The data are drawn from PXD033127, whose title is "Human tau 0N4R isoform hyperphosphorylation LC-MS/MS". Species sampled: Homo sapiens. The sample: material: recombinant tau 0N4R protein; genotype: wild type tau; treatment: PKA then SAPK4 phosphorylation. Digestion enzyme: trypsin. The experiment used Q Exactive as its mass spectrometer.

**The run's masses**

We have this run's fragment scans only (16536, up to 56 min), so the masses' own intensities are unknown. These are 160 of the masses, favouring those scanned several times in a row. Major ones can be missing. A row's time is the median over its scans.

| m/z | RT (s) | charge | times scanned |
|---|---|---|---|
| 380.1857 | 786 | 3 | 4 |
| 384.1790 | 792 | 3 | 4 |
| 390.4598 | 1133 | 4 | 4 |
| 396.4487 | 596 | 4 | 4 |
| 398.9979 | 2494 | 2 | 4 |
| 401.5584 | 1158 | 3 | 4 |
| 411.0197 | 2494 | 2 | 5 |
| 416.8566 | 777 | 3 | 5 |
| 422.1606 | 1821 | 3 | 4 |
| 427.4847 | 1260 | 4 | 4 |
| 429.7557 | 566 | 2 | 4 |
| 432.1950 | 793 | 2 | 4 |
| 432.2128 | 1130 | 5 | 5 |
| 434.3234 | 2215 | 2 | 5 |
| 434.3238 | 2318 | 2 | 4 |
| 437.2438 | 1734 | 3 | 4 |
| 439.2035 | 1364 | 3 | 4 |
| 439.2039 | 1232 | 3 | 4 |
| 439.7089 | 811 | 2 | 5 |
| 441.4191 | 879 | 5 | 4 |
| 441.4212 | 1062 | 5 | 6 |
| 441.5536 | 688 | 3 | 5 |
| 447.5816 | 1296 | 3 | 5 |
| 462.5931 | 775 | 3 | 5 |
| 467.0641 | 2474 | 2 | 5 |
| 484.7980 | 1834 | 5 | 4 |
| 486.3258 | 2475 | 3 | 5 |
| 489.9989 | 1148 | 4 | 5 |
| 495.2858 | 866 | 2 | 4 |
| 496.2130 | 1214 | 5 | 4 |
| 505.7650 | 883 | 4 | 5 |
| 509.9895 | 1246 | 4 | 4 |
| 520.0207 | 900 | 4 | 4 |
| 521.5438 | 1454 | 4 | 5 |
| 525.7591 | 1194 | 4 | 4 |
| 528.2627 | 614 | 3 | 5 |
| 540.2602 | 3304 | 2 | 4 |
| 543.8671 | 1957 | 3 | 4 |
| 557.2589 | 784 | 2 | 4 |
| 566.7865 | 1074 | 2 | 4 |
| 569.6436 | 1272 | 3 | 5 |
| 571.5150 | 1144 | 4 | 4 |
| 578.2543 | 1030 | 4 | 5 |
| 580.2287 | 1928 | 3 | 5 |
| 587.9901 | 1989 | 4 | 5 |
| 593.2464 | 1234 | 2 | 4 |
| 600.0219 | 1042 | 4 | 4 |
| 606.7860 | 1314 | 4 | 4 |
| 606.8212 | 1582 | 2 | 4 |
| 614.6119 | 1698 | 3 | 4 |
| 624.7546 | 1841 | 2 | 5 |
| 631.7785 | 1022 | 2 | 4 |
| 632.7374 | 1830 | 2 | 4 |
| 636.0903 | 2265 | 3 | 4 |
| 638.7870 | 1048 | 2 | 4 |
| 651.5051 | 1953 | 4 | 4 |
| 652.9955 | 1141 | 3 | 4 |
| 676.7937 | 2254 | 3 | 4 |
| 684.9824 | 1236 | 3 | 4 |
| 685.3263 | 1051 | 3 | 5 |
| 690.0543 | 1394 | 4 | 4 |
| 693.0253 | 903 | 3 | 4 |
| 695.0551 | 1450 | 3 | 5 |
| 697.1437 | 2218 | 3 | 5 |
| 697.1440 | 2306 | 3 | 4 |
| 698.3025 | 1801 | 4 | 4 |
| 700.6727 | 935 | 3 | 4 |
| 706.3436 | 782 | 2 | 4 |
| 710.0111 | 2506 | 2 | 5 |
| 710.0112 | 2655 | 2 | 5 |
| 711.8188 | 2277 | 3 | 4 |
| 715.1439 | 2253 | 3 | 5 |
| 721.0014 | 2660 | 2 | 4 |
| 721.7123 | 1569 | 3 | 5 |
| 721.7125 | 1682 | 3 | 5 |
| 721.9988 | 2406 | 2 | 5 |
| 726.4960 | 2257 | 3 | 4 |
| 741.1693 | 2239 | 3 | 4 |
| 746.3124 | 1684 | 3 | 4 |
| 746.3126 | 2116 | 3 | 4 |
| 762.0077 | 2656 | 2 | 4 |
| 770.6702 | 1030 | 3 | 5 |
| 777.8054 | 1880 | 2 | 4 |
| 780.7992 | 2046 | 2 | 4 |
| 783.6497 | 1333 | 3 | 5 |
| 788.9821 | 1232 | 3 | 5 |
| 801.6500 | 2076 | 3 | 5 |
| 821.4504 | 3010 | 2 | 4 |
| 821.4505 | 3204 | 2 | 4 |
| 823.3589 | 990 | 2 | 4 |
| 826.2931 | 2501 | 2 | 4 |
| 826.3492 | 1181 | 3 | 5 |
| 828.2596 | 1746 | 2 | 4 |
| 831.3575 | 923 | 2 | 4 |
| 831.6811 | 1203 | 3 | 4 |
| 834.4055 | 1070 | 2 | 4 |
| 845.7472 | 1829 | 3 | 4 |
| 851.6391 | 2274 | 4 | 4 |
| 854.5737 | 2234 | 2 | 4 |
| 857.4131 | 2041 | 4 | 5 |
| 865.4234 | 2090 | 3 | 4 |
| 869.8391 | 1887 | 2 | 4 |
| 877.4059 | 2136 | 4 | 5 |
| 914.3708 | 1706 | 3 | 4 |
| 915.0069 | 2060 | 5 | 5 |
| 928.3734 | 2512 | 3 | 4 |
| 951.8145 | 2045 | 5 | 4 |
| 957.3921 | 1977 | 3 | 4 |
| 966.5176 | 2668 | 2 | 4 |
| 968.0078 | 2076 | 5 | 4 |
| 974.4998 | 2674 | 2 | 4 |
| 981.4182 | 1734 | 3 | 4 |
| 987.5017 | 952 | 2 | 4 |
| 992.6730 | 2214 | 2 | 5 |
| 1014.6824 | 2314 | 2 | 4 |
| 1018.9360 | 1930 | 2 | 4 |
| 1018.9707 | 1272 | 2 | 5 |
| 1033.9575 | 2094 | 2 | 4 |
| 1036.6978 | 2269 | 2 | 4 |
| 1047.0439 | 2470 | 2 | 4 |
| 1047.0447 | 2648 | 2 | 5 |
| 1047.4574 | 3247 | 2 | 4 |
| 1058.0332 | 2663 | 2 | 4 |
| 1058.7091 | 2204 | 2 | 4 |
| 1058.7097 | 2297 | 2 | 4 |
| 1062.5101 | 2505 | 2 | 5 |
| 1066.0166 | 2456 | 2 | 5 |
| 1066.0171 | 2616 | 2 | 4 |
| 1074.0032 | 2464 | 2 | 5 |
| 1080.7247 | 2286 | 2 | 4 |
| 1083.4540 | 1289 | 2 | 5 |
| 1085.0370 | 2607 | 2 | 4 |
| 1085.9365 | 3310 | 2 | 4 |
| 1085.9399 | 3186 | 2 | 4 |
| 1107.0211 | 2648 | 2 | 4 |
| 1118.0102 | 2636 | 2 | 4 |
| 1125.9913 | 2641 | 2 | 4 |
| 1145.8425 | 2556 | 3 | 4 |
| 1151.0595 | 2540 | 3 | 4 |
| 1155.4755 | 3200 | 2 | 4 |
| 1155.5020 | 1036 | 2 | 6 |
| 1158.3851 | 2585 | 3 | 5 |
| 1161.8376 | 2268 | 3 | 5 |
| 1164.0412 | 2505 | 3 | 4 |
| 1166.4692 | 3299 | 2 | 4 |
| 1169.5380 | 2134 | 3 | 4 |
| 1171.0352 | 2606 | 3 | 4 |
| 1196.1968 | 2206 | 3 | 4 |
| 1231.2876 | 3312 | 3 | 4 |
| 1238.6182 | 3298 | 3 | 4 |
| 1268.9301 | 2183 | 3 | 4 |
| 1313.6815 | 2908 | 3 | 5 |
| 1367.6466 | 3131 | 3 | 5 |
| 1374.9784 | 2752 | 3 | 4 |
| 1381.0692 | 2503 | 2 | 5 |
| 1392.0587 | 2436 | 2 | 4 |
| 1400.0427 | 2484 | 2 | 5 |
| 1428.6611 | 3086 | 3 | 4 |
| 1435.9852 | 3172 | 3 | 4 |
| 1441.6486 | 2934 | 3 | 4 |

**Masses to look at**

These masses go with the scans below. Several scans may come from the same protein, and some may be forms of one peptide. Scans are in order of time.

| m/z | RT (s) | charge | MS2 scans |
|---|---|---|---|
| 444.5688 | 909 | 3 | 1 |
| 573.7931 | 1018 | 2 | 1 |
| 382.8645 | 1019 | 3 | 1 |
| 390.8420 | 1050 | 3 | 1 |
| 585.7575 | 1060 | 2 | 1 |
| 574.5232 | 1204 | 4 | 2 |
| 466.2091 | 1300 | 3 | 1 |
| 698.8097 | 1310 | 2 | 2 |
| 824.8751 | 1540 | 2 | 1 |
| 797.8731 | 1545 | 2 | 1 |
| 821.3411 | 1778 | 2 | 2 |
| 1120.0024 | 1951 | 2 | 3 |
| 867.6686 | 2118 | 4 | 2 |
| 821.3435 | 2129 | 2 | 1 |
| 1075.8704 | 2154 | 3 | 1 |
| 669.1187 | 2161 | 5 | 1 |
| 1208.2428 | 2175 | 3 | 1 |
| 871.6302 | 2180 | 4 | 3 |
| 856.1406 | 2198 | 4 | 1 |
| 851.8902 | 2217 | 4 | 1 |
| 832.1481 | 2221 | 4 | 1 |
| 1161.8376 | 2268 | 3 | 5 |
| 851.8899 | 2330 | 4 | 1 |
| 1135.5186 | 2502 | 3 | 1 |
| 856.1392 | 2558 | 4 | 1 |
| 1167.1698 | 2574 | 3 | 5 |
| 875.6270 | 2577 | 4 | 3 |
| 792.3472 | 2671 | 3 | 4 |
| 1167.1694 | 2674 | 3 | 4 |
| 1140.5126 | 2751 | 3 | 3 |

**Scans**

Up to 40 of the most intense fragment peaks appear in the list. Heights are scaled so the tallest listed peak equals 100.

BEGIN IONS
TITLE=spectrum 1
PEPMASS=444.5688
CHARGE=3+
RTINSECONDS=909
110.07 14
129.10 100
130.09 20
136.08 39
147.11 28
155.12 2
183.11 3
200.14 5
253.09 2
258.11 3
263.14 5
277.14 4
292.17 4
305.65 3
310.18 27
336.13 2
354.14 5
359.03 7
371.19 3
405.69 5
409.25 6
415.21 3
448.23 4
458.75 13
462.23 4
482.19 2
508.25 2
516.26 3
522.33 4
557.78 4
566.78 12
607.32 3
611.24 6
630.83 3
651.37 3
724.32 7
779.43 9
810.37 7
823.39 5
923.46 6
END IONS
Rank 1: AKTDHGAEIVYK, probability 99%
Labelled peaks:
ion	m/z
y_1	147.11
y_2	310.18
y_3	409.25
y_4	522.33
y_5	651.37
y_7	779.43
y_8(2+)	458.75
y_9(2+)	516.26
y_10(2+)	566.78
y_11(2+)	630.83
b_2	200.14
b_5(2+)	277.14
b_6(2+)	305.65
b_8	810.37
b_8(2+)	405.69
b_9	923.46
b_9(2+)	462.23
y_1-18	129.10
y_1-17	130.09
y_2-18	292.17
y_10-18(2+)	557.78
b_2-17	183.11
internal DH	253.09
internal GAE	258.11
internal TDH-18	336.13
internal TDH	354.14
internal GAEI	371.19
imm H	110.07
imm Y	136.08

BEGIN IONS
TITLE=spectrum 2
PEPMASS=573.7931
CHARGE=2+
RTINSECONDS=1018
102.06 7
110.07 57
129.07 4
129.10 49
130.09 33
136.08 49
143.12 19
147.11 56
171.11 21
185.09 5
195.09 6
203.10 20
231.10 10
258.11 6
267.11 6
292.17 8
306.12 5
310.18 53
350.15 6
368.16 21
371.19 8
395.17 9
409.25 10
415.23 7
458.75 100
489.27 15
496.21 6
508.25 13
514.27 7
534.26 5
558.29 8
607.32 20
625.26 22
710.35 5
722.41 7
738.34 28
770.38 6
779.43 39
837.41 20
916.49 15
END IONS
Rank 1: no reliable match

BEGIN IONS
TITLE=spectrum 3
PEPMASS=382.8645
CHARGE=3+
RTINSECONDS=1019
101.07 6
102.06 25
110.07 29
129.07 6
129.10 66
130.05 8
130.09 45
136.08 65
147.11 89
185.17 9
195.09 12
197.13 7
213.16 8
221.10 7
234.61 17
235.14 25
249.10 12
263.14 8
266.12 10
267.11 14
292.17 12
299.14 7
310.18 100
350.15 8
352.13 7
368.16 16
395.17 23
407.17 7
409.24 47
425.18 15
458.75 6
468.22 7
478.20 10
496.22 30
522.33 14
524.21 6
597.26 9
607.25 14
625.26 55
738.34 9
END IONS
Rank 1: unknown

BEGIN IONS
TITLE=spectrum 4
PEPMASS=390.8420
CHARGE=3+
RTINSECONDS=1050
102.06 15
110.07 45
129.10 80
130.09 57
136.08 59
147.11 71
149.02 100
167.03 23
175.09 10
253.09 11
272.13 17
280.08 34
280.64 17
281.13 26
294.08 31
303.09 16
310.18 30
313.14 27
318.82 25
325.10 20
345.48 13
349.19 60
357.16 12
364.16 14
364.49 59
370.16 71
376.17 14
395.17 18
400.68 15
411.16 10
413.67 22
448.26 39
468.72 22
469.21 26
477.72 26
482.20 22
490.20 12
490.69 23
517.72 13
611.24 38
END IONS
Compared with scan 1, the neutral mass is about 161.18 Da lighter. Shared peaks include that scan's y_1 and y_2. Shifted by that mass, divided by the ion's charge: scan 1's b_8(2+) to 325.10 (b_6(2+) here).
Rank 1: TDHGAEIVYK with a calcium ion in place of two protons (+37.947 Da) (unlocalised), probability 90%
Labelled peaks:
ion	m/z
y_1	147.11
y_2	310.18
y_8(2+)	477.72
y_8(3+)	318.82
y_9(3+)	357.16
b_4	411.16
b_5	482.20
b_6(2+)	325.10
y_1-18	129.10
y_1-17	130.09
y_7-17(2+)	400.68
y_8-18(2+)	468.72
y_8-17(2+)	469.21
imm H	110.07
imm Y	136.08

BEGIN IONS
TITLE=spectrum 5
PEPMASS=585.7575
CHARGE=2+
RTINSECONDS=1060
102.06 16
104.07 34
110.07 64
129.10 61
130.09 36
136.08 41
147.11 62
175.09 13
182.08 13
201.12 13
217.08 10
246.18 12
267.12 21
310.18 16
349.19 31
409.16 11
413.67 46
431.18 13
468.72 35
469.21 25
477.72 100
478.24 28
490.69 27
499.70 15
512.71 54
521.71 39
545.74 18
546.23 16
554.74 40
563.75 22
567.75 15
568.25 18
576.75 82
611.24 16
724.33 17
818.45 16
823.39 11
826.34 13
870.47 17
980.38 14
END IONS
Rank 1: no peptide assigned

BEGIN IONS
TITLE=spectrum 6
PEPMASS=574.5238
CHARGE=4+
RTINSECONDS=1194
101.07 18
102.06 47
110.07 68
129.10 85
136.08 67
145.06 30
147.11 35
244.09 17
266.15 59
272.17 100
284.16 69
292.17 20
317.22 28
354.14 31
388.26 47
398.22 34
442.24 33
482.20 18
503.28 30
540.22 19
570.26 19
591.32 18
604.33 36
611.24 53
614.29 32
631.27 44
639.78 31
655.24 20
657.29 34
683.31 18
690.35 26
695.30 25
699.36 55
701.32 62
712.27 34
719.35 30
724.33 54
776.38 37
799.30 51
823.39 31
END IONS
Rank 1: TDHGAEIVYKSPVVSGDTS(+79.97)PR, probability 80% / TDHGAEIVYKSPVVSGDT(+79.97)SPR, probability 15%
Labelled peaks (best match):
ion	m/z
y_2	272.17
y_4	540.22
y_5	655.24
y_6	712.27
y_7	799.30
b_3	354.14
b_5	482.20
b_6	611.24
b_7	724.33
b_8	823.39
b_13(2+)	699.36
y_4-98	442.24
y_6-98	614.29
y_7-98	701.32
b_13-18(2+)	690.35
parent-17(4+)	570.26
internal SG	145.06
internal SPV-18	266.15
internal SPV	284.16
internal YK	292.17
imm E	102.06
imm H	110.07
imm Y	136.08
Likely also present: KDQGGYTMHQDQEGDTDAGLK [z=4] - y_1 147.11, y_3 317.22, y_4 388.26, y_5 503.28, y_6 604.33, y_8 776.38

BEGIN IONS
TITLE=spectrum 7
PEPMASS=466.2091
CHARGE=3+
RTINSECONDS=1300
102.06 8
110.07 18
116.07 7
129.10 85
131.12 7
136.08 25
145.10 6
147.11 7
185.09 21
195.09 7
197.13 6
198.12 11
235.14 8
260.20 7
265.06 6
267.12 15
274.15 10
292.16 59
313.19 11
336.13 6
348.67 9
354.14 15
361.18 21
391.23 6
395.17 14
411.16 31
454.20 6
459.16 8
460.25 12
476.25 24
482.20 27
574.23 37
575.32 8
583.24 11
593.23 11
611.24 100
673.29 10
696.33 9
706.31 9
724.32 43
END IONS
Rank 1: TDHGAEIVYKS(+79.97)P, probability 99%
Labelled peaks:
ion	m/z
y_1	116.07
y_4	574.23
y_5	673.29
b_3	354.14
b_4	411.16
b_5	482.20
b_6	611.24
b_7	724.32
y_2-98	185.09
y_2-18	265.06
y_3-98	313.19
y_4-98	476.25
y_5-98	575.32
b_3-18	336.13
b_6-18	593.23
b_7-18	706.31
a_5	454.20
a_6	583.24
a_7	696.33
internal HG	195.09
internal YK	292.16
internal VYK	391.23
internal HGAE	395.17
internal YKS(+79.97)	459.16
imm E	102.06
imm H	110.07
imm Y	136.08

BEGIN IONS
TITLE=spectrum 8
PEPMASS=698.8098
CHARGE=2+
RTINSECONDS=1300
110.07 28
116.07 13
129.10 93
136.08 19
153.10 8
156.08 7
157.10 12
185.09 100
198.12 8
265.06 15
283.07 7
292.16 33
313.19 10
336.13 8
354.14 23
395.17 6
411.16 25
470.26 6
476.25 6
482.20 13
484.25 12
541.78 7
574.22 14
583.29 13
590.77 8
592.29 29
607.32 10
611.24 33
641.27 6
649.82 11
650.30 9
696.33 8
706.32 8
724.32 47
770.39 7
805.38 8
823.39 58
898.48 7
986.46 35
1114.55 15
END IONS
Same neutral mass as scan 7, in a different charge state and at about the same time. Shared peaks include scan 7's b_3, b_4, b_5, b_6, b_7, y_1 and y_4.
Rank 1: TDHGAEIVYKS(+79.97)P, probability 99%
Labelled peaks:
ion	m/z
y_1	116.07
y_2	283.07
y_4	574.22
y_10(2+)	590.77
b_3	354.14
b_4	411.16
b_5	482.20
b_6	611.24
b_7	724.32
b_8	823.39
b_9	986.46
b_10	1114.55
b_11(2+)	641.27
y_2-98	185.09
y_2-18	265.06
y_3-98	313.19
y_4-98	476.25
y_10-98(2+)	541.78
b_3-18	336.13
b_7-18	706.32
b_8-18	805.38
b_11-98(2+)	592.29
a_7	696.33
parent-98(2+)	649.82
internal YK	292.16
internal HGAE	395.17
imm H	110.07
imm Y	136.08

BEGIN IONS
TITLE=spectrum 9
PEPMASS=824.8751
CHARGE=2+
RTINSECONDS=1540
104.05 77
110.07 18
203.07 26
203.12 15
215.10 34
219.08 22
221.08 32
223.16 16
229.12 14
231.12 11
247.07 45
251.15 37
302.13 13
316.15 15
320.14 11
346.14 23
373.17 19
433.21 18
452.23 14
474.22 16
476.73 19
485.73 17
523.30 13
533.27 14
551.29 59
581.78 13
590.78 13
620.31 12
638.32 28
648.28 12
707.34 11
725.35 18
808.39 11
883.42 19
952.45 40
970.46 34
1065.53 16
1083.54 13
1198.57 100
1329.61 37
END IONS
Rank 1: HLSNVSSTGSIDMVDS, probability 99%
Labelled peaks:
ion	m/z
y_2	221.08
y_3	320.14
b_2	251.15
b_4	452.23
b_5	551.29
b_6	638.32
b_7	725.35
b_9	883.42
b_10	970.46
b_10(2+)	485.73
b_11	1083.54
b_12	1198.57
b_13	1329.61
y_2-18	203.07
y_3-18	302.13
b_6-18	620.31
b_7-18	707.34
b_8-18	808.39
b_9-18(2+)	433.21
b_10-18	952.45
b_10-18(2+)	476.73
b_11-18	1065.53
b_11-18(2+)	533.27
b_12-18(2+)	590.78
a_2	223.16
a_5	523.30
internal MV-28	203.12
internal VD	215.10
internal DM-28	219.08
internal ID	229.12
internal MV	231.12
internal DM	247.07
internal SID	316.15
internal DMV	346.14
internal GSID	373.17
imm M	104.05
imm H	110.07

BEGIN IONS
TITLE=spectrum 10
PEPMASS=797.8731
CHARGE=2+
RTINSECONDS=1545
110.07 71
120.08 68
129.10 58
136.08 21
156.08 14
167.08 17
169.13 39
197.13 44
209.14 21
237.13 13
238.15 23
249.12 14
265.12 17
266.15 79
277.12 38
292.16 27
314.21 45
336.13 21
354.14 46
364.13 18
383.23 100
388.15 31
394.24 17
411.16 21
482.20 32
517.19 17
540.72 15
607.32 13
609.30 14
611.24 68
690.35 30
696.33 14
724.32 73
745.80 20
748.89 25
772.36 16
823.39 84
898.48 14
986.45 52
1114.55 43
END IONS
Against scan 7, this peptide measures about 198.13 Da heavier. Recurring here: scan 7's b_3, b_4, b_5, b_6 and b_7. Moved by the same mass: scan 7's y_4 to 772.36 (y_6 here).
Rank 1: TDHGAEIVYKS(+79.97)PVV, probability 90%
Labelled peaks:
ion	m/z
y_3	314.21
y_5	609.30
y_6	772.36
b_3	354.14
b_4	411.16
b_5	482.20
b_6	611.24
b_7	724.32
b_8	823.39
b_9	986.45
b_10	1114.55
y_4-98	383.23
b_3-18	336.13
b_13-98(2+)	690.35
a_7	696.33
parent-98(2+)	748.89
internal PV-28	169.13
internal PV	197.13
internal YK	292.16
internal S(+79.97)PV	364.13
imm H	110.07
imm Y	136.08

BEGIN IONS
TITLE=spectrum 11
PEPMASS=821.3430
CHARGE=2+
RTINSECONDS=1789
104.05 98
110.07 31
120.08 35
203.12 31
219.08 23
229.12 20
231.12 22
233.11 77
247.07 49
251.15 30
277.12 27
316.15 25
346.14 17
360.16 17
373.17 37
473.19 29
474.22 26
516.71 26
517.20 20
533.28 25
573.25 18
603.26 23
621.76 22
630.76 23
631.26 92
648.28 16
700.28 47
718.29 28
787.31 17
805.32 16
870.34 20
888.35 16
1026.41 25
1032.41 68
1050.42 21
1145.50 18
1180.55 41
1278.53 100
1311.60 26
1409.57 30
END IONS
Relative to scan 9, this peptide measures about 7.06 Da lighter. The peaks in common include scan 9's b_2. Moved by the same mass: scan 9's b_6 to 631.26 (b_5 here), b_7 to 718.29 (b_6 here).
Rank 1: HLS(+79.97)NVSSTGSIDMVD, probability 99%
Labelled peaks:
ion	m/z
y_2	233.11
b_2	251.15
b_5	631.26
b_6	718.29
b_7	805.32
b_10	1050.42
b_12	1278.53
b_13	1409.57
y_3-18	346.14
b_5-98	533.28
b_6-18	700.28
b_7-18	787.31
b_8-18	888.35
b_9-18(2+)	473.19
b_10-18	1032.41
b_10-18(2+)	516.71
b_11-18	1145.50
b_11-18(2+)	573.25
b_12-98	1180.55
b_12-18(2+)	630.76
b_13-98	1311.60
a_5	603.26
internal MV-28	203.12
internal DM-28	219.08
internal ID	229.12
internal MV	231.12
internal DM	247.07
internal SID	316.15
internal IDM	360.16
internal GSID	373.17
imm M	104.05
imm H	110.07

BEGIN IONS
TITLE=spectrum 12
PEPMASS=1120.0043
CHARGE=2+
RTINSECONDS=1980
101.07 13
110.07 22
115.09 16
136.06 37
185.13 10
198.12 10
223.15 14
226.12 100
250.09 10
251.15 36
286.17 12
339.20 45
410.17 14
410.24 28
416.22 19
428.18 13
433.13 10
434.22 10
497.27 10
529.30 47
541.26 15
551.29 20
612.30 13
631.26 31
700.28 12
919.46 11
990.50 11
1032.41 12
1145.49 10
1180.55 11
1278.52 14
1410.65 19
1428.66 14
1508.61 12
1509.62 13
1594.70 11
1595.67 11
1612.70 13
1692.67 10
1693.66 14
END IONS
Rank 1: HLS(+79.97)NVSSTGSIDMVDSPQLAT, probability 50% / HLSNVS(+79.97)STGSIDMVDSPQLAT, probability 25% / HLSNVSS(+79.97)TGSIDMVDSPQLAT, probability 5% / HLSNVSST(+79.97)GSIDMVDSPQLAT, probability 5% / another sequence or form, probability 15%
Labelled peaks (best match):
ion	m/z
y_5	529.30
b_2	251.15
b_5	631.26
b_12	1278.52
y_3-18	286.17
b_4-98	434.22
b_6-18	700.28
b_10-18	1032.41
b_11-18	1145.49
b_12-98	1180.55
b_14-98	1410.65
b_16-98	1612.70
b_16-18	1692.67
b_16-17	1693.66
a_2	223.15
internal PQL	339.20
internal PQLA	410.24
internal DSPQ	428.18
imm Q	101.07
imm H	110.07

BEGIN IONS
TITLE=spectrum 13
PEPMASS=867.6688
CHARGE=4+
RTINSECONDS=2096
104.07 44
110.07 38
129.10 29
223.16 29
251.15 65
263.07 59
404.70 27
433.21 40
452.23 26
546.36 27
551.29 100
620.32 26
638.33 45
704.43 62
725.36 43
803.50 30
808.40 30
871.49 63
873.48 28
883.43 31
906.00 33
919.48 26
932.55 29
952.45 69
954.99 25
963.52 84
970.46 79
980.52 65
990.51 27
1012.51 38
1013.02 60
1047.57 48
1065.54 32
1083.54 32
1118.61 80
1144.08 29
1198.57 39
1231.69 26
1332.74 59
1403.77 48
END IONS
Rank 1: HLSNVSSTGSIDM(+15.99)VDS(+79.97)PQLATLADEVSASLAKQ, probability 40% / HLSNVSSTGSIDM(+15.99)VDSPQLATLADEVSAS(+79.97)LAKQ, probability 20% / HLSNVSSTGSIDM(+15.99)VDSPQLATLADEVS(+79.97)ASLAKQ, probability 15% / HLSNVSSTGSIDM(+15.99)VDSPQLAT(+79.97)LADEVSASLAKQ, probability 10%
Labelled peaks (best match):
ion	m/z
b_2	251.15
b_4	452.23
b_5	551.29
b_6	638.33
b_7	725.36
b_9	883.43
b_10	970.46
b_11	1083.54
b_12	1198.57
b_6-18	620.32
b_8-18	808.40
b_8-18(2+)	404.70
b_9-18(2+)	433.21
b_10-18	952.45
b_11-18	1065.54
a_2	223.16
internal DM(+15.99)	263.07
imm H	110.07

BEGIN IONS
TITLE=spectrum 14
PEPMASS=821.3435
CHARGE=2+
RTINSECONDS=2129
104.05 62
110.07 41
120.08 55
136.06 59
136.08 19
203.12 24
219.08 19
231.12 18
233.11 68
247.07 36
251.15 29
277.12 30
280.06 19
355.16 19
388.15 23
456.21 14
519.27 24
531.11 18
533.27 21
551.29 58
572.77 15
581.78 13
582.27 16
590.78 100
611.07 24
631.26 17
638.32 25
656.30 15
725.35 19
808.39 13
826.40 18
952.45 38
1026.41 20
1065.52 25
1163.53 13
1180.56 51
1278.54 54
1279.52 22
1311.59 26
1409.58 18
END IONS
The same precursor as scan 11, but 6 min later. A modification may sit on another residue here, which would move the fragments between the two sites. The peaks in common include that scan's b_2, b_12, b_13 and y_2.
Rank 1: HLSNVSSTGS(+79.97)IDMVD, probability 85% / HLSNVSST(+79.97)GSIDMVD, probability 10%
Labelled peaks (best match):
ion	m/z
y_2	233.11
b_2	251.15
b_5	551.29
b_6	638.32
b_7	725.35
b_8	826.40
b_12	1278.54
b_13	1409.58
b_8-18	808.39
b_10-98	952.45
b_11-98	1065.52
b_11-98(2+)	533.27
b_12-98	1180.56
b_12-98(2+)	590.78
b_12-17(2+)	631.26
b_13-98	1311.59
b_13-98(2+)	656.30
internal MV-28	203.12
internal DM-28	219.08
internal MV	231.12
internal DM	247.07
imm M	104.05
imm H	110.07

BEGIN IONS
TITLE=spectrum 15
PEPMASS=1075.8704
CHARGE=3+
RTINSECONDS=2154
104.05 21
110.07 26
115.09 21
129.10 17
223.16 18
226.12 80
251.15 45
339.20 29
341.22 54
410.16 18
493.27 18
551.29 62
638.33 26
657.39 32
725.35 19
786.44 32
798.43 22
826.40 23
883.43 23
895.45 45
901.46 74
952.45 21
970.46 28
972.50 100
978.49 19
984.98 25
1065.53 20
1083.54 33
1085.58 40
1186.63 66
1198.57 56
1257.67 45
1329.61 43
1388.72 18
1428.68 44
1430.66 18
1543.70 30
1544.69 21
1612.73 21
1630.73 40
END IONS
Rank 1: HLSNVSSTGSIDMVDSPQLATLADEVS(-18.01)ASLAK, probability 40% / HLSNVSSTGSIDMVDSPQLATLADEVSAS(-18.01)LAK, probability 40% / another sequence or form, probability 20%
Labelled peaks (best match):
ion	m/z
y_7	657.39
y_8	786.44
y_9	901.46
y_10	972.50
y_11	1085.58
y_12	1186.63
y_13	1257.67
y_16(2+)	798.43
b_2	251.15
b_5	551.29
b_6	638.33
b_7	725.35
b_8	826.40
b_9	883.43
b_10	970.46
b_11	1083.54
b_12	1198.57
b_13	1329.61
b_14	1428.68
b_15	1543.70
b_16	1630.73
y_1-18	129.10
b_10-18	952.45
b_11-18	1065.53
b_16-18	1612.73
a_2	223.16
internal PQ	226.12
internal PQL	339.20
imm M	104.05
imm H	110.07

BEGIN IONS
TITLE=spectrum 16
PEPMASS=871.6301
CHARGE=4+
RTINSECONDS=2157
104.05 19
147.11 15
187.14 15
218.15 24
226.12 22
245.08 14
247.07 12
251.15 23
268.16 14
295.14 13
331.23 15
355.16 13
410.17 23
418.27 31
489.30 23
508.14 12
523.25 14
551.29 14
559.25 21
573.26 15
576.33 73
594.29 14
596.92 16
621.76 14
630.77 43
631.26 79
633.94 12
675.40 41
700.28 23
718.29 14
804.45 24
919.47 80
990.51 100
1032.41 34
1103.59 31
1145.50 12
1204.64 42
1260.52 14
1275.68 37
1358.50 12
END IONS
Rank 1: HLS(+79.97)NVSST(+79.97)GSIDMVDS(+79.97)PQLATLADEVSASLAK, probability 25% / HLS(+79.97)NVSS(+79.97)TGSIDMVDS(+79.97)PQLATLADEVSASLAK, probability 20% / HLS(+79.97)NVSSTGS(+79.97)IDMVDS(+79.97)PQLATLADEVSASLAK, probability 15% / HLSNVS(+79.97)ST(+79.97)GSIDMVDS(+79.97)PQLATLADEVSASLAK, probability 10% / another sequence or form, probability 30%
Labelled peaks (best match):
ion	m/z
y_1	147.11
y_2	218.15
y_3	331.23
y_4	418.27
y_5	489.30
y_6	576.33
y_7	675.40
y_8	804.45
y_9	919.47
y_10	990.51
y_11	1103.59
y_12	1204.64
y_13	1275.68
b_2	251.15
b_5	631.26
b_6	718.29
b_12	1358.50
b_6-18	700.28
b_10-98	1032.41
b_11-98	1145.50
b_11-98(2+)	573.26
b_12-98	1260.52
b_12-98(2+)	630.77
internal PQ	226.12
internal DE	245.08
internal DM	247.07
internal DS(+79.97)PQ	508.14
imm M	104.05

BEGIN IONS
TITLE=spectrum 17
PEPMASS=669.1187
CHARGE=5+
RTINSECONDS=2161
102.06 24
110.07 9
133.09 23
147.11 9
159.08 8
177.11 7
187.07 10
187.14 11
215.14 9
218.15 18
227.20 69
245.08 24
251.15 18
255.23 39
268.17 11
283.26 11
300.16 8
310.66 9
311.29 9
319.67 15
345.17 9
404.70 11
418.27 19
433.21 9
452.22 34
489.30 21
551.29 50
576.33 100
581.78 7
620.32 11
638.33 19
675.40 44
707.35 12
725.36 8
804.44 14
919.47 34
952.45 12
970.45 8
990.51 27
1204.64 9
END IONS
Rank 1: HLSNVSSTGSIDM(+15.99)VDS(+79.97)PQLATLADEVSASLAK with an M+2 precursor, probability 45% / HLSNVSST(+79.97)GSIDM(+15.99)VDSPQLATLADEVSASLAK with an M+2 precursor, probability 40% / HLSNVSS(+79.97)TGSIDM(+15.99)VDSPQLATLADEVSASLAK with an M+2 precursor, probability 5%
Labelled peaks (best match):
ion	m/z
y_1	147.11
y_2	218.15
y_4	418.27
y_5	489.30
y_6	576.33
y_7	675.40
y_8	804.44
y_9	919.47
y_10	990.51
y_12	1204.64
b_2	251.15
b_4	452.22
b_5	551.29
b_6	638.33
b_6(2+)	319.67
b_7	725.36
b_10	970.45
b_6-18	620.32
b_6-18(2+)	310.66
b_7-18	707.35
b_8-18(2+)	404.70
b_9-18(2+)	433.21
b_10-18	952.45
internal TG	159.08
internal AD	187.07
internal TL-28	187.14
internal TL	215.14
internal DE	245.08
internal LAD	300.16
imm E	102.06
imm H	110.07

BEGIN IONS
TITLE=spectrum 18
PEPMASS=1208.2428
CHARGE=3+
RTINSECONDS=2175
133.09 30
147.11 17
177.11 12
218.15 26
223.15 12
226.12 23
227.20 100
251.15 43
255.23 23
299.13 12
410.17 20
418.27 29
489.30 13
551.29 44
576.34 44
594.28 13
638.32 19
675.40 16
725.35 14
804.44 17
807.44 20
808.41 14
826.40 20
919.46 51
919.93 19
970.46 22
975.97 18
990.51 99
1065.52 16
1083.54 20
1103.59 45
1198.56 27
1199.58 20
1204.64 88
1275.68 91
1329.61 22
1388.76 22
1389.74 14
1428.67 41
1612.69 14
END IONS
Relative to scan 14, this peptide measures about 1981.03 Da heavier. Shared peaks include that scan's b_2, b_5, b_6, b_7 and b_8.
Rank 1: HLSNVSSTGSIDMVDS(+79.97)PQLATLADEVSASLAKQ(+0.98)GL, probability 70% / HLSNVSSTGSIDMVDSPQLATLADEVS(+79.97)ASLAKQGL with an M+1 precursor, probability 5% / another sequence or form, probability 25%
Labelled peaks (best match):
ion	m/z
y_11	1103.59
b_2	251.15
b_5	551.29
b_6	638.32
b_7	725.35
b_8	826.40
b_10	970.46
b_11	1083.54
b_12	1198.56
b_13	1329.61
b_14	1428.67
b_8-18	808.41
b_11-18	1065.52
b_19-98(2+)	975.97
a_2	223.15

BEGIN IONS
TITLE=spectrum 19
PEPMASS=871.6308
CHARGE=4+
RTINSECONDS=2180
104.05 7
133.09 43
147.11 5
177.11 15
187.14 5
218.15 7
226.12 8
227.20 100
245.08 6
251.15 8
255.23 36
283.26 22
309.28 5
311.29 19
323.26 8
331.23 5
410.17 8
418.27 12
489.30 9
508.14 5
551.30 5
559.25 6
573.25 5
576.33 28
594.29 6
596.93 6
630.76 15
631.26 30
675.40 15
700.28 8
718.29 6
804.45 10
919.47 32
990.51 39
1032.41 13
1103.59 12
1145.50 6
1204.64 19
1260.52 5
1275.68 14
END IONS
Rank 1: HLS(+79.97)NVSST(+79.97)GSIDMVDS(+79.97)PQLATLADEVSASLAK, probability 25% / HLS(+79.97)NVSS(+79.97)TGSIDMVDS(+79.97)PQLATLADEVSASLAK, probability 20% / HLS(+79.97)NVSSTGS(+79.97)IDMVDS(+79.97)PQLATLADEVSASLAK, probability 15% / HLS(+79.97)NVS(+79.97)STGSIDMVDS(+79.97)PQLATLADEVSASLAK, probability 10% / another sequence or form, probability 30%
Labelled peaks (best match):
ion	m/z
y_1	147.11
y_2	218.15
y_3	331.23
y_4	418.27
y_5	489.30
y_6	576.33
y_7	675.40
y_8	804.45
y_9	919.47
y_10	990.51
y_11	1103.59
y_12	1204.64
y_13	1275.68
b_2	251.15
b_5	631.26
b_6	718.29
b_6-18	700.28
b_10-98	1032.41
b_11-98	1145.50
b_11-98(2+)	573.25
b_12-98	1260.52
b_12-98(2+)	630.76
internal PQ	226.12
internal DE	245.08
internal DS(+79.97)PQ	508.14
imm M	104.05

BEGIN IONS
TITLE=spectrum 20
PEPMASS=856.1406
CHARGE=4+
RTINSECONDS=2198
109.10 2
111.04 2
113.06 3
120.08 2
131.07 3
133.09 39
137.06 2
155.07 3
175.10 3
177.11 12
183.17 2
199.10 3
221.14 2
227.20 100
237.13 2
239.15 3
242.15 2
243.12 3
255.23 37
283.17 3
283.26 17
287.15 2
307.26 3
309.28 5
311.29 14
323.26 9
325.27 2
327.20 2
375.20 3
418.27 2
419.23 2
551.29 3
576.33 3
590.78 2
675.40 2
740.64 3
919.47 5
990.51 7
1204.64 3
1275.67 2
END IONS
Rank 1: HLSNVS(+79.97)STGSIDM(+15.99)VDS(+79.97)PQLATLADEVSASLAK with an M+2 precursor, probability 25% / HLSNVSS(+79.97)TGSIDM(+15.99)VDS(+79.97)PQLATLADEVSASLAK with an M+2 precursor, probability 20% / HLSNVSST(+79.97)GSIDM(+15.99)VDS(+79.97)PQLATLADEVSASLAK with an M+2 precursor, probability 15% / HLSNVSSTGS(+79.97)IDM(+15.99)VDS(+79.97)PQLATLADEVSASLAK with an M+2 precursor, probability 15% / another sequence or form, probability 25%
Labelled peaks (best match):
ion	m/z
y_4	418.27
y_6	576.33
y_7	675.40
y_9	919.47
y_10	990.51
y_12	1204.64
y_13	1275.67
b_5	551.29
b_12-98(2+)	590.78

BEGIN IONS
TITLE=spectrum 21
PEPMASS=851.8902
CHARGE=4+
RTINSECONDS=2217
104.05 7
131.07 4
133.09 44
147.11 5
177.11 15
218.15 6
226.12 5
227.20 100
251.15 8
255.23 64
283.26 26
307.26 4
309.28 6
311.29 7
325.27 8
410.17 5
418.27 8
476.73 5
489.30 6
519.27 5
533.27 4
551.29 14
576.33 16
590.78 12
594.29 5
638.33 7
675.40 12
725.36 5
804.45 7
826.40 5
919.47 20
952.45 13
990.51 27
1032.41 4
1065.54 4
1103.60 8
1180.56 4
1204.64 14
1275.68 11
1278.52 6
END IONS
Rank 1: HLSNVSSTGS(+79.97)IDMVDS(+79.97)PQLATLADEVSASLAK with an M+1 precursor, probability 60% / HLSNVSST(+79.97)GSIDMVDS(+79.97)PQLATLADEVSASLAK with an M+1 precursor, probability 30%
Labelled peaks (best match):
ion	m/z
y_1	147.11
y_2	218.15
y_4	418.27
y_5	489.30
y_6	576.33
y_7	675.40
y_8	804.45
y_9	919.47
y_10	990.51
y_11	1103.60
y_12	1204.64
y_13	1275.68
b_2	251.15
b_5	551.29
b_6	638.33
b_7	725.36
b_8	826.40
b_10-98	952.45
b_10-18	1032.41
b_10-98(2+)	476.73
b_11-98	1065.54
b_11-98(2+)	533.27
b_12-98	1180.56
b_12-98(2+)	590.78
internal PQ	226.12
imm M	104.05

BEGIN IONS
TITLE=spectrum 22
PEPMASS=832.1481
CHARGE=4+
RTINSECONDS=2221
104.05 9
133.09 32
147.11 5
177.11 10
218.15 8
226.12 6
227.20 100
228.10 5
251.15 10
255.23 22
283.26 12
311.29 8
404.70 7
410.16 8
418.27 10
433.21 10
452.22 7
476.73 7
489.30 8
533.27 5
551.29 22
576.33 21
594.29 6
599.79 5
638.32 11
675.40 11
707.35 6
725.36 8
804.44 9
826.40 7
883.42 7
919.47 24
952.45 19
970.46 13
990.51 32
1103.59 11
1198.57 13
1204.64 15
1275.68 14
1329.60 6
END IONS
Rank 1: HLSNVSSTGSIDMVDS(+79.97)PQLATLADEVSASLAK with an M+2 precursor, probability 98%
Labelled peaks:
ion	m/z
y_1	147.11
y_2	218.15
y_4	418.27
y_5	489.30
y_6	576.33
y_7	675.40
y_8	804.44
y_9	919.47
y_10	990.51
y_11	1103.59
y_12	1204.64
y_13	1275.68
b_2	251.15
b_4	452.22
b_5	551.29
b_6	638.32
b_7	725.36
b_8	826.40
b_9	883.42
b_10	970.46
b_12	1198.57
b_12(2+)	599.79
b_13	1329.60
b_7-18	707.35
b_8-18(2+)	404.70
b_9-18(2+)	433.21
b_10-18	952.45
b_10-18(2+)	476.73
b_11-18(2+)	533.27
internal PQ	226.12
imm M	104.05

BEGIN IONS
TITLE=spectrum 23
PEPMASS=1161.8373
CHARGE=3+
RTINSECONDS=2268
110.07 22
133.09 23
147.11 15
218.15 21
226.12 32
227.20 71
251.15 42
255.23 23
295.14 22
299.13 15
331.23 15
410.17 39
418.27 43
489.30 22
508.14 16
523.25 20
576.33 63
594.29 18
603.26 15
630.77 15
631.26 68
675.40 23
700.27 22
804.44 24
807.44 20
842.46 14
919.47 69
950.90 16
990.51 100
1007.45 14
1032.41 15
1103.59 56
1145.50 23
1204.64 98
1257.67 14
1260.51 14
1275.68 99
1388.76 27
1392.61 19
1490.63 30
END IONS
Rank 1: HLS(+79.97)NVS(+79.97)STGSIDMVDS(+79.97)PQLATLADEVSASLAK, probability 25% / HLS(+79.97)NVSSTGS(+79.97)IDMVDS(+79.97)PQLATLADEVSASLAK, probability 25% / HLS(+79.97)NVSST(+79.97)GSIDMVDS(+79.97)PQLATLADEVSASLAK, probability 25% / HLS(+79.97)NVSS(+79.97)TGSIDMVDS(+79.97)PQLATLADEVSASLAK, probability 20%
Labelled peaks (best match):
ion	m/z
y_1	147.11
y_2	218.15
y_3	331.23
y_4	418.27
y_5	489.30
y_6	576.33
y_7	675.40
y_8	804.44
y_9	919.47
y_10	990.51
y_11	1103.59
y_12	1204.64
y_13	1275.68
y_14	1388.76
y_16(2+)	807.44
b_2	251.15
b_5	631.26
y_13-18	1257.67
b_6-98	700.27
b_10-98	1032.41
b_11-98	1145.50
b_12-98(2+)	630.77
b_14-98	1490.63
a_5	603.26
internal PQ	226.12
internal DS(+79.97)PQ	508.14
imm H	110.07

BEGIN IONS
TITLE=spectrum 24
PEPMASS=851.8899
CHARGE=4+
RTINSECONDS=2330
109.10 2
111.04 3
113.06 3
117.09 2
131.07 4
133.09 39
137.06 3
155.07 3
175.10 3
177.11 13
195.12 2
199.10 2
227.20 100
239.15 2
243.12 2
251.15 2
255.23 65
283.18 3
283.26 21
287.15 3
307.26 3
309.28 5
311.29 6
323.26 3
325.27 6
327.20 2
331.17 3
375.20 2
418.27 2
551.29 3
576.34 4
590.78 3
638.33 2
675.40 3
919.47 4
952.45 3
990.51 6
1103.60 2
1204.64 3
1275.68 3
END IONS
Rank 1: HLSNVSS(+79.97)TGSIDMVDS(+79.97)PQLATLADEVSASLAK with an M+1 precursor, probability 35% / HLSNVSST(+79.97)GSIDMVDS(+79.97)PQLATLADEVSASLAK with an M+1 precursor, probability 25% / HLSNVSSTGS(+79.97)IDMVDS(+79.97)PQLATLADEVSASLAK with an M+1 precursor, probability 20% / another sequence or form, probability 20%
Labelled peaks (best match):
ion	m/z
y_4	418.27
y_6	576.34
y_7	675.40
y_9	919.47
y_10	990.51
y_11	1103.60
y_12	1204.64
y_13	1275.68
b_2	251.15
b_5	551.29
b_6	638.33
b_10-98	952.45
b_12-98(2+)	590.78

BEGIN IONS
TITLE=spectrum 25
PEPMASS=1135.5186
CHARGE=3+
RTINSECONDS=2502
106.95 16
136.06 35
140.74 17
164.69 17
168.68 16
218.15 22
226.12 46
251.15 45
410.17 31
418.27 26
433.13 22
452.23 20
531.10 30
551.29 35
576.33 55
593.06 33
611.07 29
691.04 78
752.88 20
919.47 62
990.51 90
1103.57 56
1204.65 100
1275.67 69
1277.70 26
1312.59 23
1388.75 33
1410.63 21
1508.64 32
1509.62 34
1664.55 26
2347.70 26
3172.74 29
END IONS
Rank 1: HLSNVSST(+79.97)GSIDMVDS(+79.97)PQLATLADEVSASLAK with an M+1 precursor, probability 20% / HLSNVSS(+79.97)TGSIDMVDS(+79.97)PQLATLADEVSASLAK with an M+1 precursor, probability 20% / HLSNVSSTGS(+79.97)IDMVDS(+79.97)PQLATLADEVSASLAK with an M+1 precursor, probability 20% / HLSNVS(+79.97)STGSIDMVDS(+79.97)PQLATLADEVSASLAK with an M+1 precursor, probability 15% / another sequence or form, probability 25%
Labelled peaks (best match):
ion	m/z
y_2	218.15
y_4	418.27
y_6	576.33
y_9	919.47
y_10	990.51
y_11	1103.57
y_12	1204.65
y_13	1275.67
y_14	1388.75
b_2	251.15
b_4	452.23
b_5	551.29
b_14	1508.64
internal PQ	226.12

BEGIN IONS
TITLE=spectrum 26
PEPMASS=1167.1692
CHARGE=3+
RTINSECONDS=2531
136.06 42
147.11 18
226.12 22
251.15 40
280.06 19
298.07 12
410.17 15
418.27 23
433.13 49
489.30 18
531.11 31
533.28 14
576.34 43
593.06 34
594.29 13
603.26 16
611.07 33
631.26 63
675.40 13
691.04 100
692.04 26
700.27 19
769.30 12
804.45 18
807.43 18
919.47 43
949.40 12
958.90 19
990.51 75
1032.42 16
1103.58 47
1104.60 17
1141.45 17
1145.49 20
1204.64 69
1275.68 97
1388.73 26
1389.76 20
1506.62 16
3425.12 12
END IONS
Rank 1: HLS(+79.97)NVSST(+79.97)GSIDM(+15.99)VDS(+79.97)PQLATLADEVSASLAK, probability 25% / HLS(+79.97)NVSSTGS(+79.97)IDM(+15.99)VDS(+79.97)PQLATLADEVSASLAK, probability 25% / HLS(+79.97)NVS(+79.97)STGSIDM(+15.99)VDS(+79.97)PQLATLADEVSASLAK, probability 25% / HLS(+79.97)NVSS(+79.97)TGSIDM(+15.99)VDS(+79.97)PQLATLADEVSASLAK, probability 20%
Labelled peaks (best match):
ion	m/z
y_1	147.11
y_4	418.27
y_5	489.30
y_6	576.34
y_7	675.40
y_8	804.45
y_9	919.47
y_10	990.51
y_11	1103.58
y_12	1204.64
y_13	1275.68
y_16(2+)	807.43
b_2	251.15
b_5	631.26
b_5-98	533.28
b_6-18	700.27
b_10-98	1032.42
b_11-98	1145.49
b_14-98	1506.62
internal PQ	226.12

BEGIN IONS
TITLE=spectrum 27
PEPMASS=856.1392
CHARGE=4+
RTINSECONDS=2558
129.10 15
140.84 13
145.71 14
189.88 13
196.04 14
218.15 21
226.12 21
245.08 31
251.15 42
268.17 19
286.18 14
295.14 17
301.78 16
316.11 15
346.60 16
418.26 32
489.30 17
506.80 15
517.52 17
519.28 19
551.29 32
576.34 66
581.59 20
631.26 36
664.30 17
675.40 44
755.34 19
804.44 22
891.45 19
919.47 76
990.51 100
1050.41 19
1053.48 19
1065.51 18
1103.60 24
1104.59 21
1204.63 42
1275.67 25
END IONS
Rank 1: HLS(+79.97)NVSSTGSIDM(+15.99)VDS(+79.97)PQLATLADEVSASLAK with an M+2 precursor, probability 20% / HLSNVSS(+79.97)TGSIDM(+15.99)VDS(+79.97)PQLATLADEVSASLAK with an M+2 precursor, probability 15% / HLSNVS(+79.97)STGSIDM(+15.99)VDS(+79.97)PQLATLADEVSASLAK with an M+2 precursor, probability 15% / HLSNVSST(+79.97)GSIDM(+15.99)VDS(+79.97)PQLATLADEVSASLAK with an M+2 precursor, probability 15% / another sequence or form, probability 35%
Labelled peaks (best match):
ion	m/z
y_2	218.15
y_4	418.26
y_5	489.30
y_6	576.34
y_7	675.40
y_8	804.44
y_9	919.47
y_10	990.51
y_12	1204.63
y_13	1275.67
b_2	251.15
b_5	631.26
y_1-18	129.10
b_13-98(2+)	664.30
internal PQ	226.12
internal DE	245.08
internal ADE	316.11

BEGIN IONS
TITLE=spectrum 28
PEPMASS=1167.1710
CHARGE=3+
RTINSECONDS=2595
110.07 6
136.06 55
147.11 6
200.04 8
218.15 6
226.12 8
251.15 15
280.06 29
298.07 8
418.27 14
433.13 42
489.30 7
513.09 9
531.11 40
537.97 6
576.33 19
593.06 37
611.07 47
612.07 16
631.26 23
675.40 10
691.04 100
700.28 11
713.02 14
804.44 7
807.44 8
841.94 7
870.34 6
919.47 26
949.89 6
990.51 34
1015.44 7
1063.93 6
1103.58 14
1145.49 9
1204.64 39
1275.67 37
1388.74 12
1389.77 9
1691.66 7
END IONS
Rank 1: HLS(+79.97)NVS(+79.97)STGSIDM(+15.99)VDS(+79.97)PQLATLADEVSASLAK, probability 25% / HLS(+79.97)NVSST(+79.97)GSIDM(+15.99)VDS(+79.97)PQLATLADEVSASLAK, probability 20% / HLS(+79.97)NVSSTGS(+79.97)IDM(+15.99)VDS(+79.97)PQLATLADEVSASLAK, probability 20% / HLS(+79.97)NVSS(+79.97)TGSIDM(+15.99)VDS(+79.97)PQLATLADEVSASLAK, probability 20% / another sequence or form, probability 15%
Labelled peaks (best match):
ion	m/z
y_1	147.11
y_2	218.15
y_4	418.27
y_5	489.30
y_6	576.33
y_7	675.40
y_8	804.44
y_9	919.47
y_10	990.51
y_11	1103.58
y_12	1204.64
y_13	1275.67
y_16(2+)	807.44
b_2	251.15
b_5	631.26
y_17-98(2+)	841.94
b_6-98	700.28
b_11-98	1145.49
b_19-98(2+)	1063.93
internal PQ	226.12
imm H	110.07

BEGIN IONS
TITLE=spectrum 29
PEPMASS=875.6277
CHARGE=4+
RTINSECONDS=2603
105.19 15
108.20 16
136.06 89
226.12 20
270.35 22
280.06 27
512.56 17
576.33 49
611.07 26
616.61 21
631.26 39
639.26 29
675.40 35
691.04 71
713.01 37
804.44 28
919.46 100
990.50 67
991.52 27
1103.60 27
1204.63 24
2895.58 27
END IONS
Rank 1: HLS(+79.97)NVSS(+79.97)TGSIDM(+15.99)VDS(+79.97)PQLATLADEVSASLAK, probability 15% / HLS(+79.97)NVSSTGS(+79.97)IDM(+15.99)VDS(+79.97)PQLATLADEVSASLAK, probability 15% / HLS(+79.97)NVSST(+79.97)GSIDM(+15.99)VDS(+79.97)PQLATLADEVSASLAK, probability 15% / HLS(+79.97)NVS(+79.97)STGSIDM(+15.99)VDS(+79.97)PQLATLADEVSASLAK, probability 10% / another sequence or form, probability 45%
Labelled peaks (best match):
ion	m/z
y_6	576.33
y_7	675.40
y_8	804.44
y_9	919.46
y_10	990.50
y_11	1103.60
y_12	1204.63
b_5	631.26
internal PQ	226.12

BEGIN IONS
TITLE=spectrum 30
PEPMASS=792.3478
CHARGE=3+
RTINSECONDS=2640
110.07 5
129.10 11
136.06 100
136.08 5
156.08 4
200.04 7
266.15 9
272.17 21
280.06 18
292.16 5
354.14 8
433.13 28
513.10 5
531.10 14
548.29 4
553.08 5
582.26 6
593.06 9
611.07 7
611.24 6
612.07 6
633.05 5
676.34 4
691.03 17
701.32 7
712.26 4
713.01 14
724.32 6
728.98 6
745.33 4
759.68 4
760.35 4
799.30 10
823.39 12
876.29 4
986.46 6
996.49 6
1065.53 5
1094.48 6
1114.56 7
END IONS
Against scan 10, the neutral mass is about 780.29 Da heavier. Recurring here: scan 10's b_3, b_6, b_7, b_8, b_9 and b_10. Moved by the same mass: that scan's y_3 to 1094.48 (y_10 here).
Rank 1: TDHGAEIVYKS(+79.97)PVVSGDTS(+79.97)PR, probability 85% / TDHGAEIVYKS(+79.97)PVVSGDT(+79.97)SPR, probability 10%
Labelled peaks (best match):
ion	m/z
y_2	272.17
y_6	712.26
y_7	799.30
y_10	1094.48
b_3	354.14
b_6	611.24
b_7	724.32
b_8	823.39
b_9	986.46
b_10	1114.56
y_7-98	701.32
y_11-98(2+)	582.26
parent-98(3+)	759.68
imm H	110.07
imm Y	136.08

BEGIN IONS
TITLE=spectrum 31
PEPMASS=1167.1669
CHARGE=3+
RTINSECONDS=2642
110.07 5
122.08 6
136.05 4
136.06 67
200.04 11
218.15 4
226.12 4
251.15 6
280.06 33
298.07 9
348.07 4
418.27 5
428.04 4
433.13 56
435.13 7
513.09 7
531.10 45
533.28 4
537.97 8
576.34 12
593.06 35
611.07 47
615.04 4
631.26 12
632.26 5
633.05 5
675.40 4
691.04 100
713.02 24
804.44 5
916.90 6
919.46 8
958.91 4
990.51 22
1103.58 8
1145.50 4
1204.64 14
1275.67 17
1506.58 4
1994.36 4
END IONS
Rank 1: HLS(+79.97)NVSS(+79.97)TGSIDM(+15.99)VDS(+79.97)PQLATLADEVSASLAK, probability 25% / HLS(+79.97)NVS(+79.97)STGSIDM(+15.99)VDS(+79.97)PQLATLADEVSASLAK, probability 20% / HLS(+79.97)NVSSTGS(+79.97)IDM(+15.99)VDS(+79.97)PQLATLADEVSASLAK, probability 20% / HLS(+79.97)NVSST(+79.97)GSIDM(+15.99)VDS(+79.97)PQLATLADEVSASLAK, probability 20% / another sequence or form, probability 15%
Labelled peaks (best match):
ion	m/z
y_2	218.15
y_4	418.27
y_6	576.34
y_7	675.40
y_8	804.44
y_9	919.46
y_10	990.51
y_11	1103.58
y_12	1204.64
y_13	1275.67
b_2	251.15
b_5	631.26
b_5-98	533.28
b_11-98	1145.50
imm H	110.07

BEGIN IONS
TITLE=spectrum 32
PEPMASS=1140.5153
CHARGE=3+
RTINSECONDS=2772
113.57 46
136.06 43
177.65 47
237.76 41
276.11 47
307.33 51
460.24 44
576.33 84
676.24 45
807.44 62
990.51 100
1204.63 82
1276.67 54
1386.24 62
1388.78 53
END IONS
Rank 1: unknown

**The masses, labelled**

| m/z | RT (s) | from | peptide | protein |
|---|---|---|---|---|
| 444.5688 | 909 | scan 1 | AKTDHGAEIVYK | MAPT |
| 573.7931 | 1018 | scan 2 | unknown | - |
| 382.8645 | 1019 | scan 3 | unknown | - |
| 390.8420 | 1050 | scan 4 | TDHGAEIVYK plus a calcium ion in place of two protons (+37.947 Da), site not determined | MAPT |
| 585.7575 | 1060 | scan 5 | unknown | - |
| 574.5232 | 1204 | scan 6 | TDHGAEIVYKSPVVSGDTS(+79.97)PR (site uncertain) | MAPT |
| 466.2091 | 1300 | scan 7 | TDHGAEIVYKS(+79.97)P | MAPT |
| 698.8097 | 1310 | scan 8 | TDHGAEIVYKS(+79.97)P | MAPT |
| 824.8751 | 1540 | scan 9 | HLSNVSSTGSIDMVDS | MAPT |
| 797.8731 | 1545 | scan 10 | TDHGAEIVYKS(+79.97)PVV | MAPT |
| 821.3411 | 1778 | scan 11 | HLS(+79.97)NVSSTGSIDMVD | MAPT |
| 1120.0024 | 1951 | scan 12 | HLS(+79.97)NVSSTGSIDMVDSPQLAT (site uncertain) | MAPT |
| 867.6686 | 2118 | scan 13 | HLSNVSSTGSIDM(+15.99)VDS(+79.97)PQLATLADEVSASLAKQ (site uncertain) | MAPT |
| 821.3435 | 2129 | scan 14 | HLSNVSSTGS(+79.97)IDMVD (site uncertain) | MAPT |
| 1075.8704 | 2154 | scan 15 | HLSNVSSTGSIDMVDSPQLATLADEVS(-18.01)ASLAK (site uncertain) | MAPT |
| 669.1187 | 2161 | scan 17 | HLSNVSSTGSIDM(+15.99)VDS(+79.97)PQLATLADEVSASLAK with an M+2 precursor (site uncertain) | MAPT |
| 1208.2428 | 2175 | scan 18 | HLSNVSSTGSIDMVDS(+79.97)PQLATLADEVSASLAKQ(+0.98)GL (uncertain) | MAPT, if the peptide is right |
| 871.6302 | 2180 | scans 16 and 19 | HLS(+79.97)NVSST(+79.97)GSIDMVDS(+79.97)PQLATLADEVSASLAK (only a guess) | MAPT, if the peptide is right |
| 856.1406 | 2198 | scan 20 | HLSNVS(+79.97)STGSIDM(+15.99)VDS(+79.97)PQLATLADEVSASLAK with an M+2 precursor (only a guess) | MAPT, if the peptide is right |
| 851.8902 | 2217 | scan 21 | HLSNVSSTGS(+79.97)IDMVDS(+79.97)PQLATLADEVSASLAK with an M+1 precursor (site uncertain) | MAPT |
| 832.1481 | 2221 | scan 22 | HLSNVSSTGSIDMVDS(+79.97)PQLATLADEVSASLAK with an M+2 precursor | MAPT |
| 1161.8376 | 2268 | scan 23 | HLS(+79.97)NVS(+79.97)STGSIDMVDS(+79.97)PQLATLADEVSASLAK (site uncertain) | MAPT |
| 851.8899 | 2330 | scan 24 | HLSNVSS(+79.97)TGSIDMVDS(+79.97)PQLATLADEVSASLAK with an M+1 precursor (site uncertain) | MAPT |
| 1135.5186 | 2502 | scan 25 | HLSNVSST(+79.97)GSIDMVDS(+79.97)PQLATLADEVSASLAK with an M+1 precursor (only a guess) | MAPT, if the peptide is right |
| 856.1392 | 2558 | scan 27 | HLS(+79.97)NVSSTGSIDM(+15.99)VDS(+79.97)PQLATLADEVSASLAK with an M+2 precursor (only a guess) | MAPT, if the peptide is right |
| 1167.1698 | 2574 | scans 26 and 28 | HLS(+79.97)NVS(+79.97)STGSIDM(+15.99)VDS(+79.97)PQLATLADEVSASLAK (site uncertain) | MAPT |
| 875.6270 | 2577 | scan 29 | HLS(+79.97)NVSS(+79.97)TGSIDM(+15.99)VDS(+79.97)PQLATLADEVSASLAK (only a guess) | MAPT, if the peptide is right |
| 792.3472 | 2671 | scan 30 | TDHGAEIVYKS(+79.97)PVVSGDTS(+79.97)PR (site uncertain) | MAPT |
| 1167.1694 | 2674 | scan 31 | HLS(+79.97)NVSS(+79.97)TGSIDM(+15.99)VDS(+79.97)PQLATLADEVSASLAK (only a guess) | MAPT, if the peptide is right |
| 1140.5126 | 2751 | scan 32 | unknown | - |

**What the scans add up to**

- Scans 1, 4, 6, 7, 8, 9, 10, 11, 12, 13, 14, 15, 17, 21, 22, 23, 24, 26, 28 and 30: 10 peptides of Microtubule-associated protein tau (MAPT, P10636). These scans cover residues 701-756 of its 758 residues. Scans 16, 18, 19, 20, 25, 27, 29 and 31 may belong here too.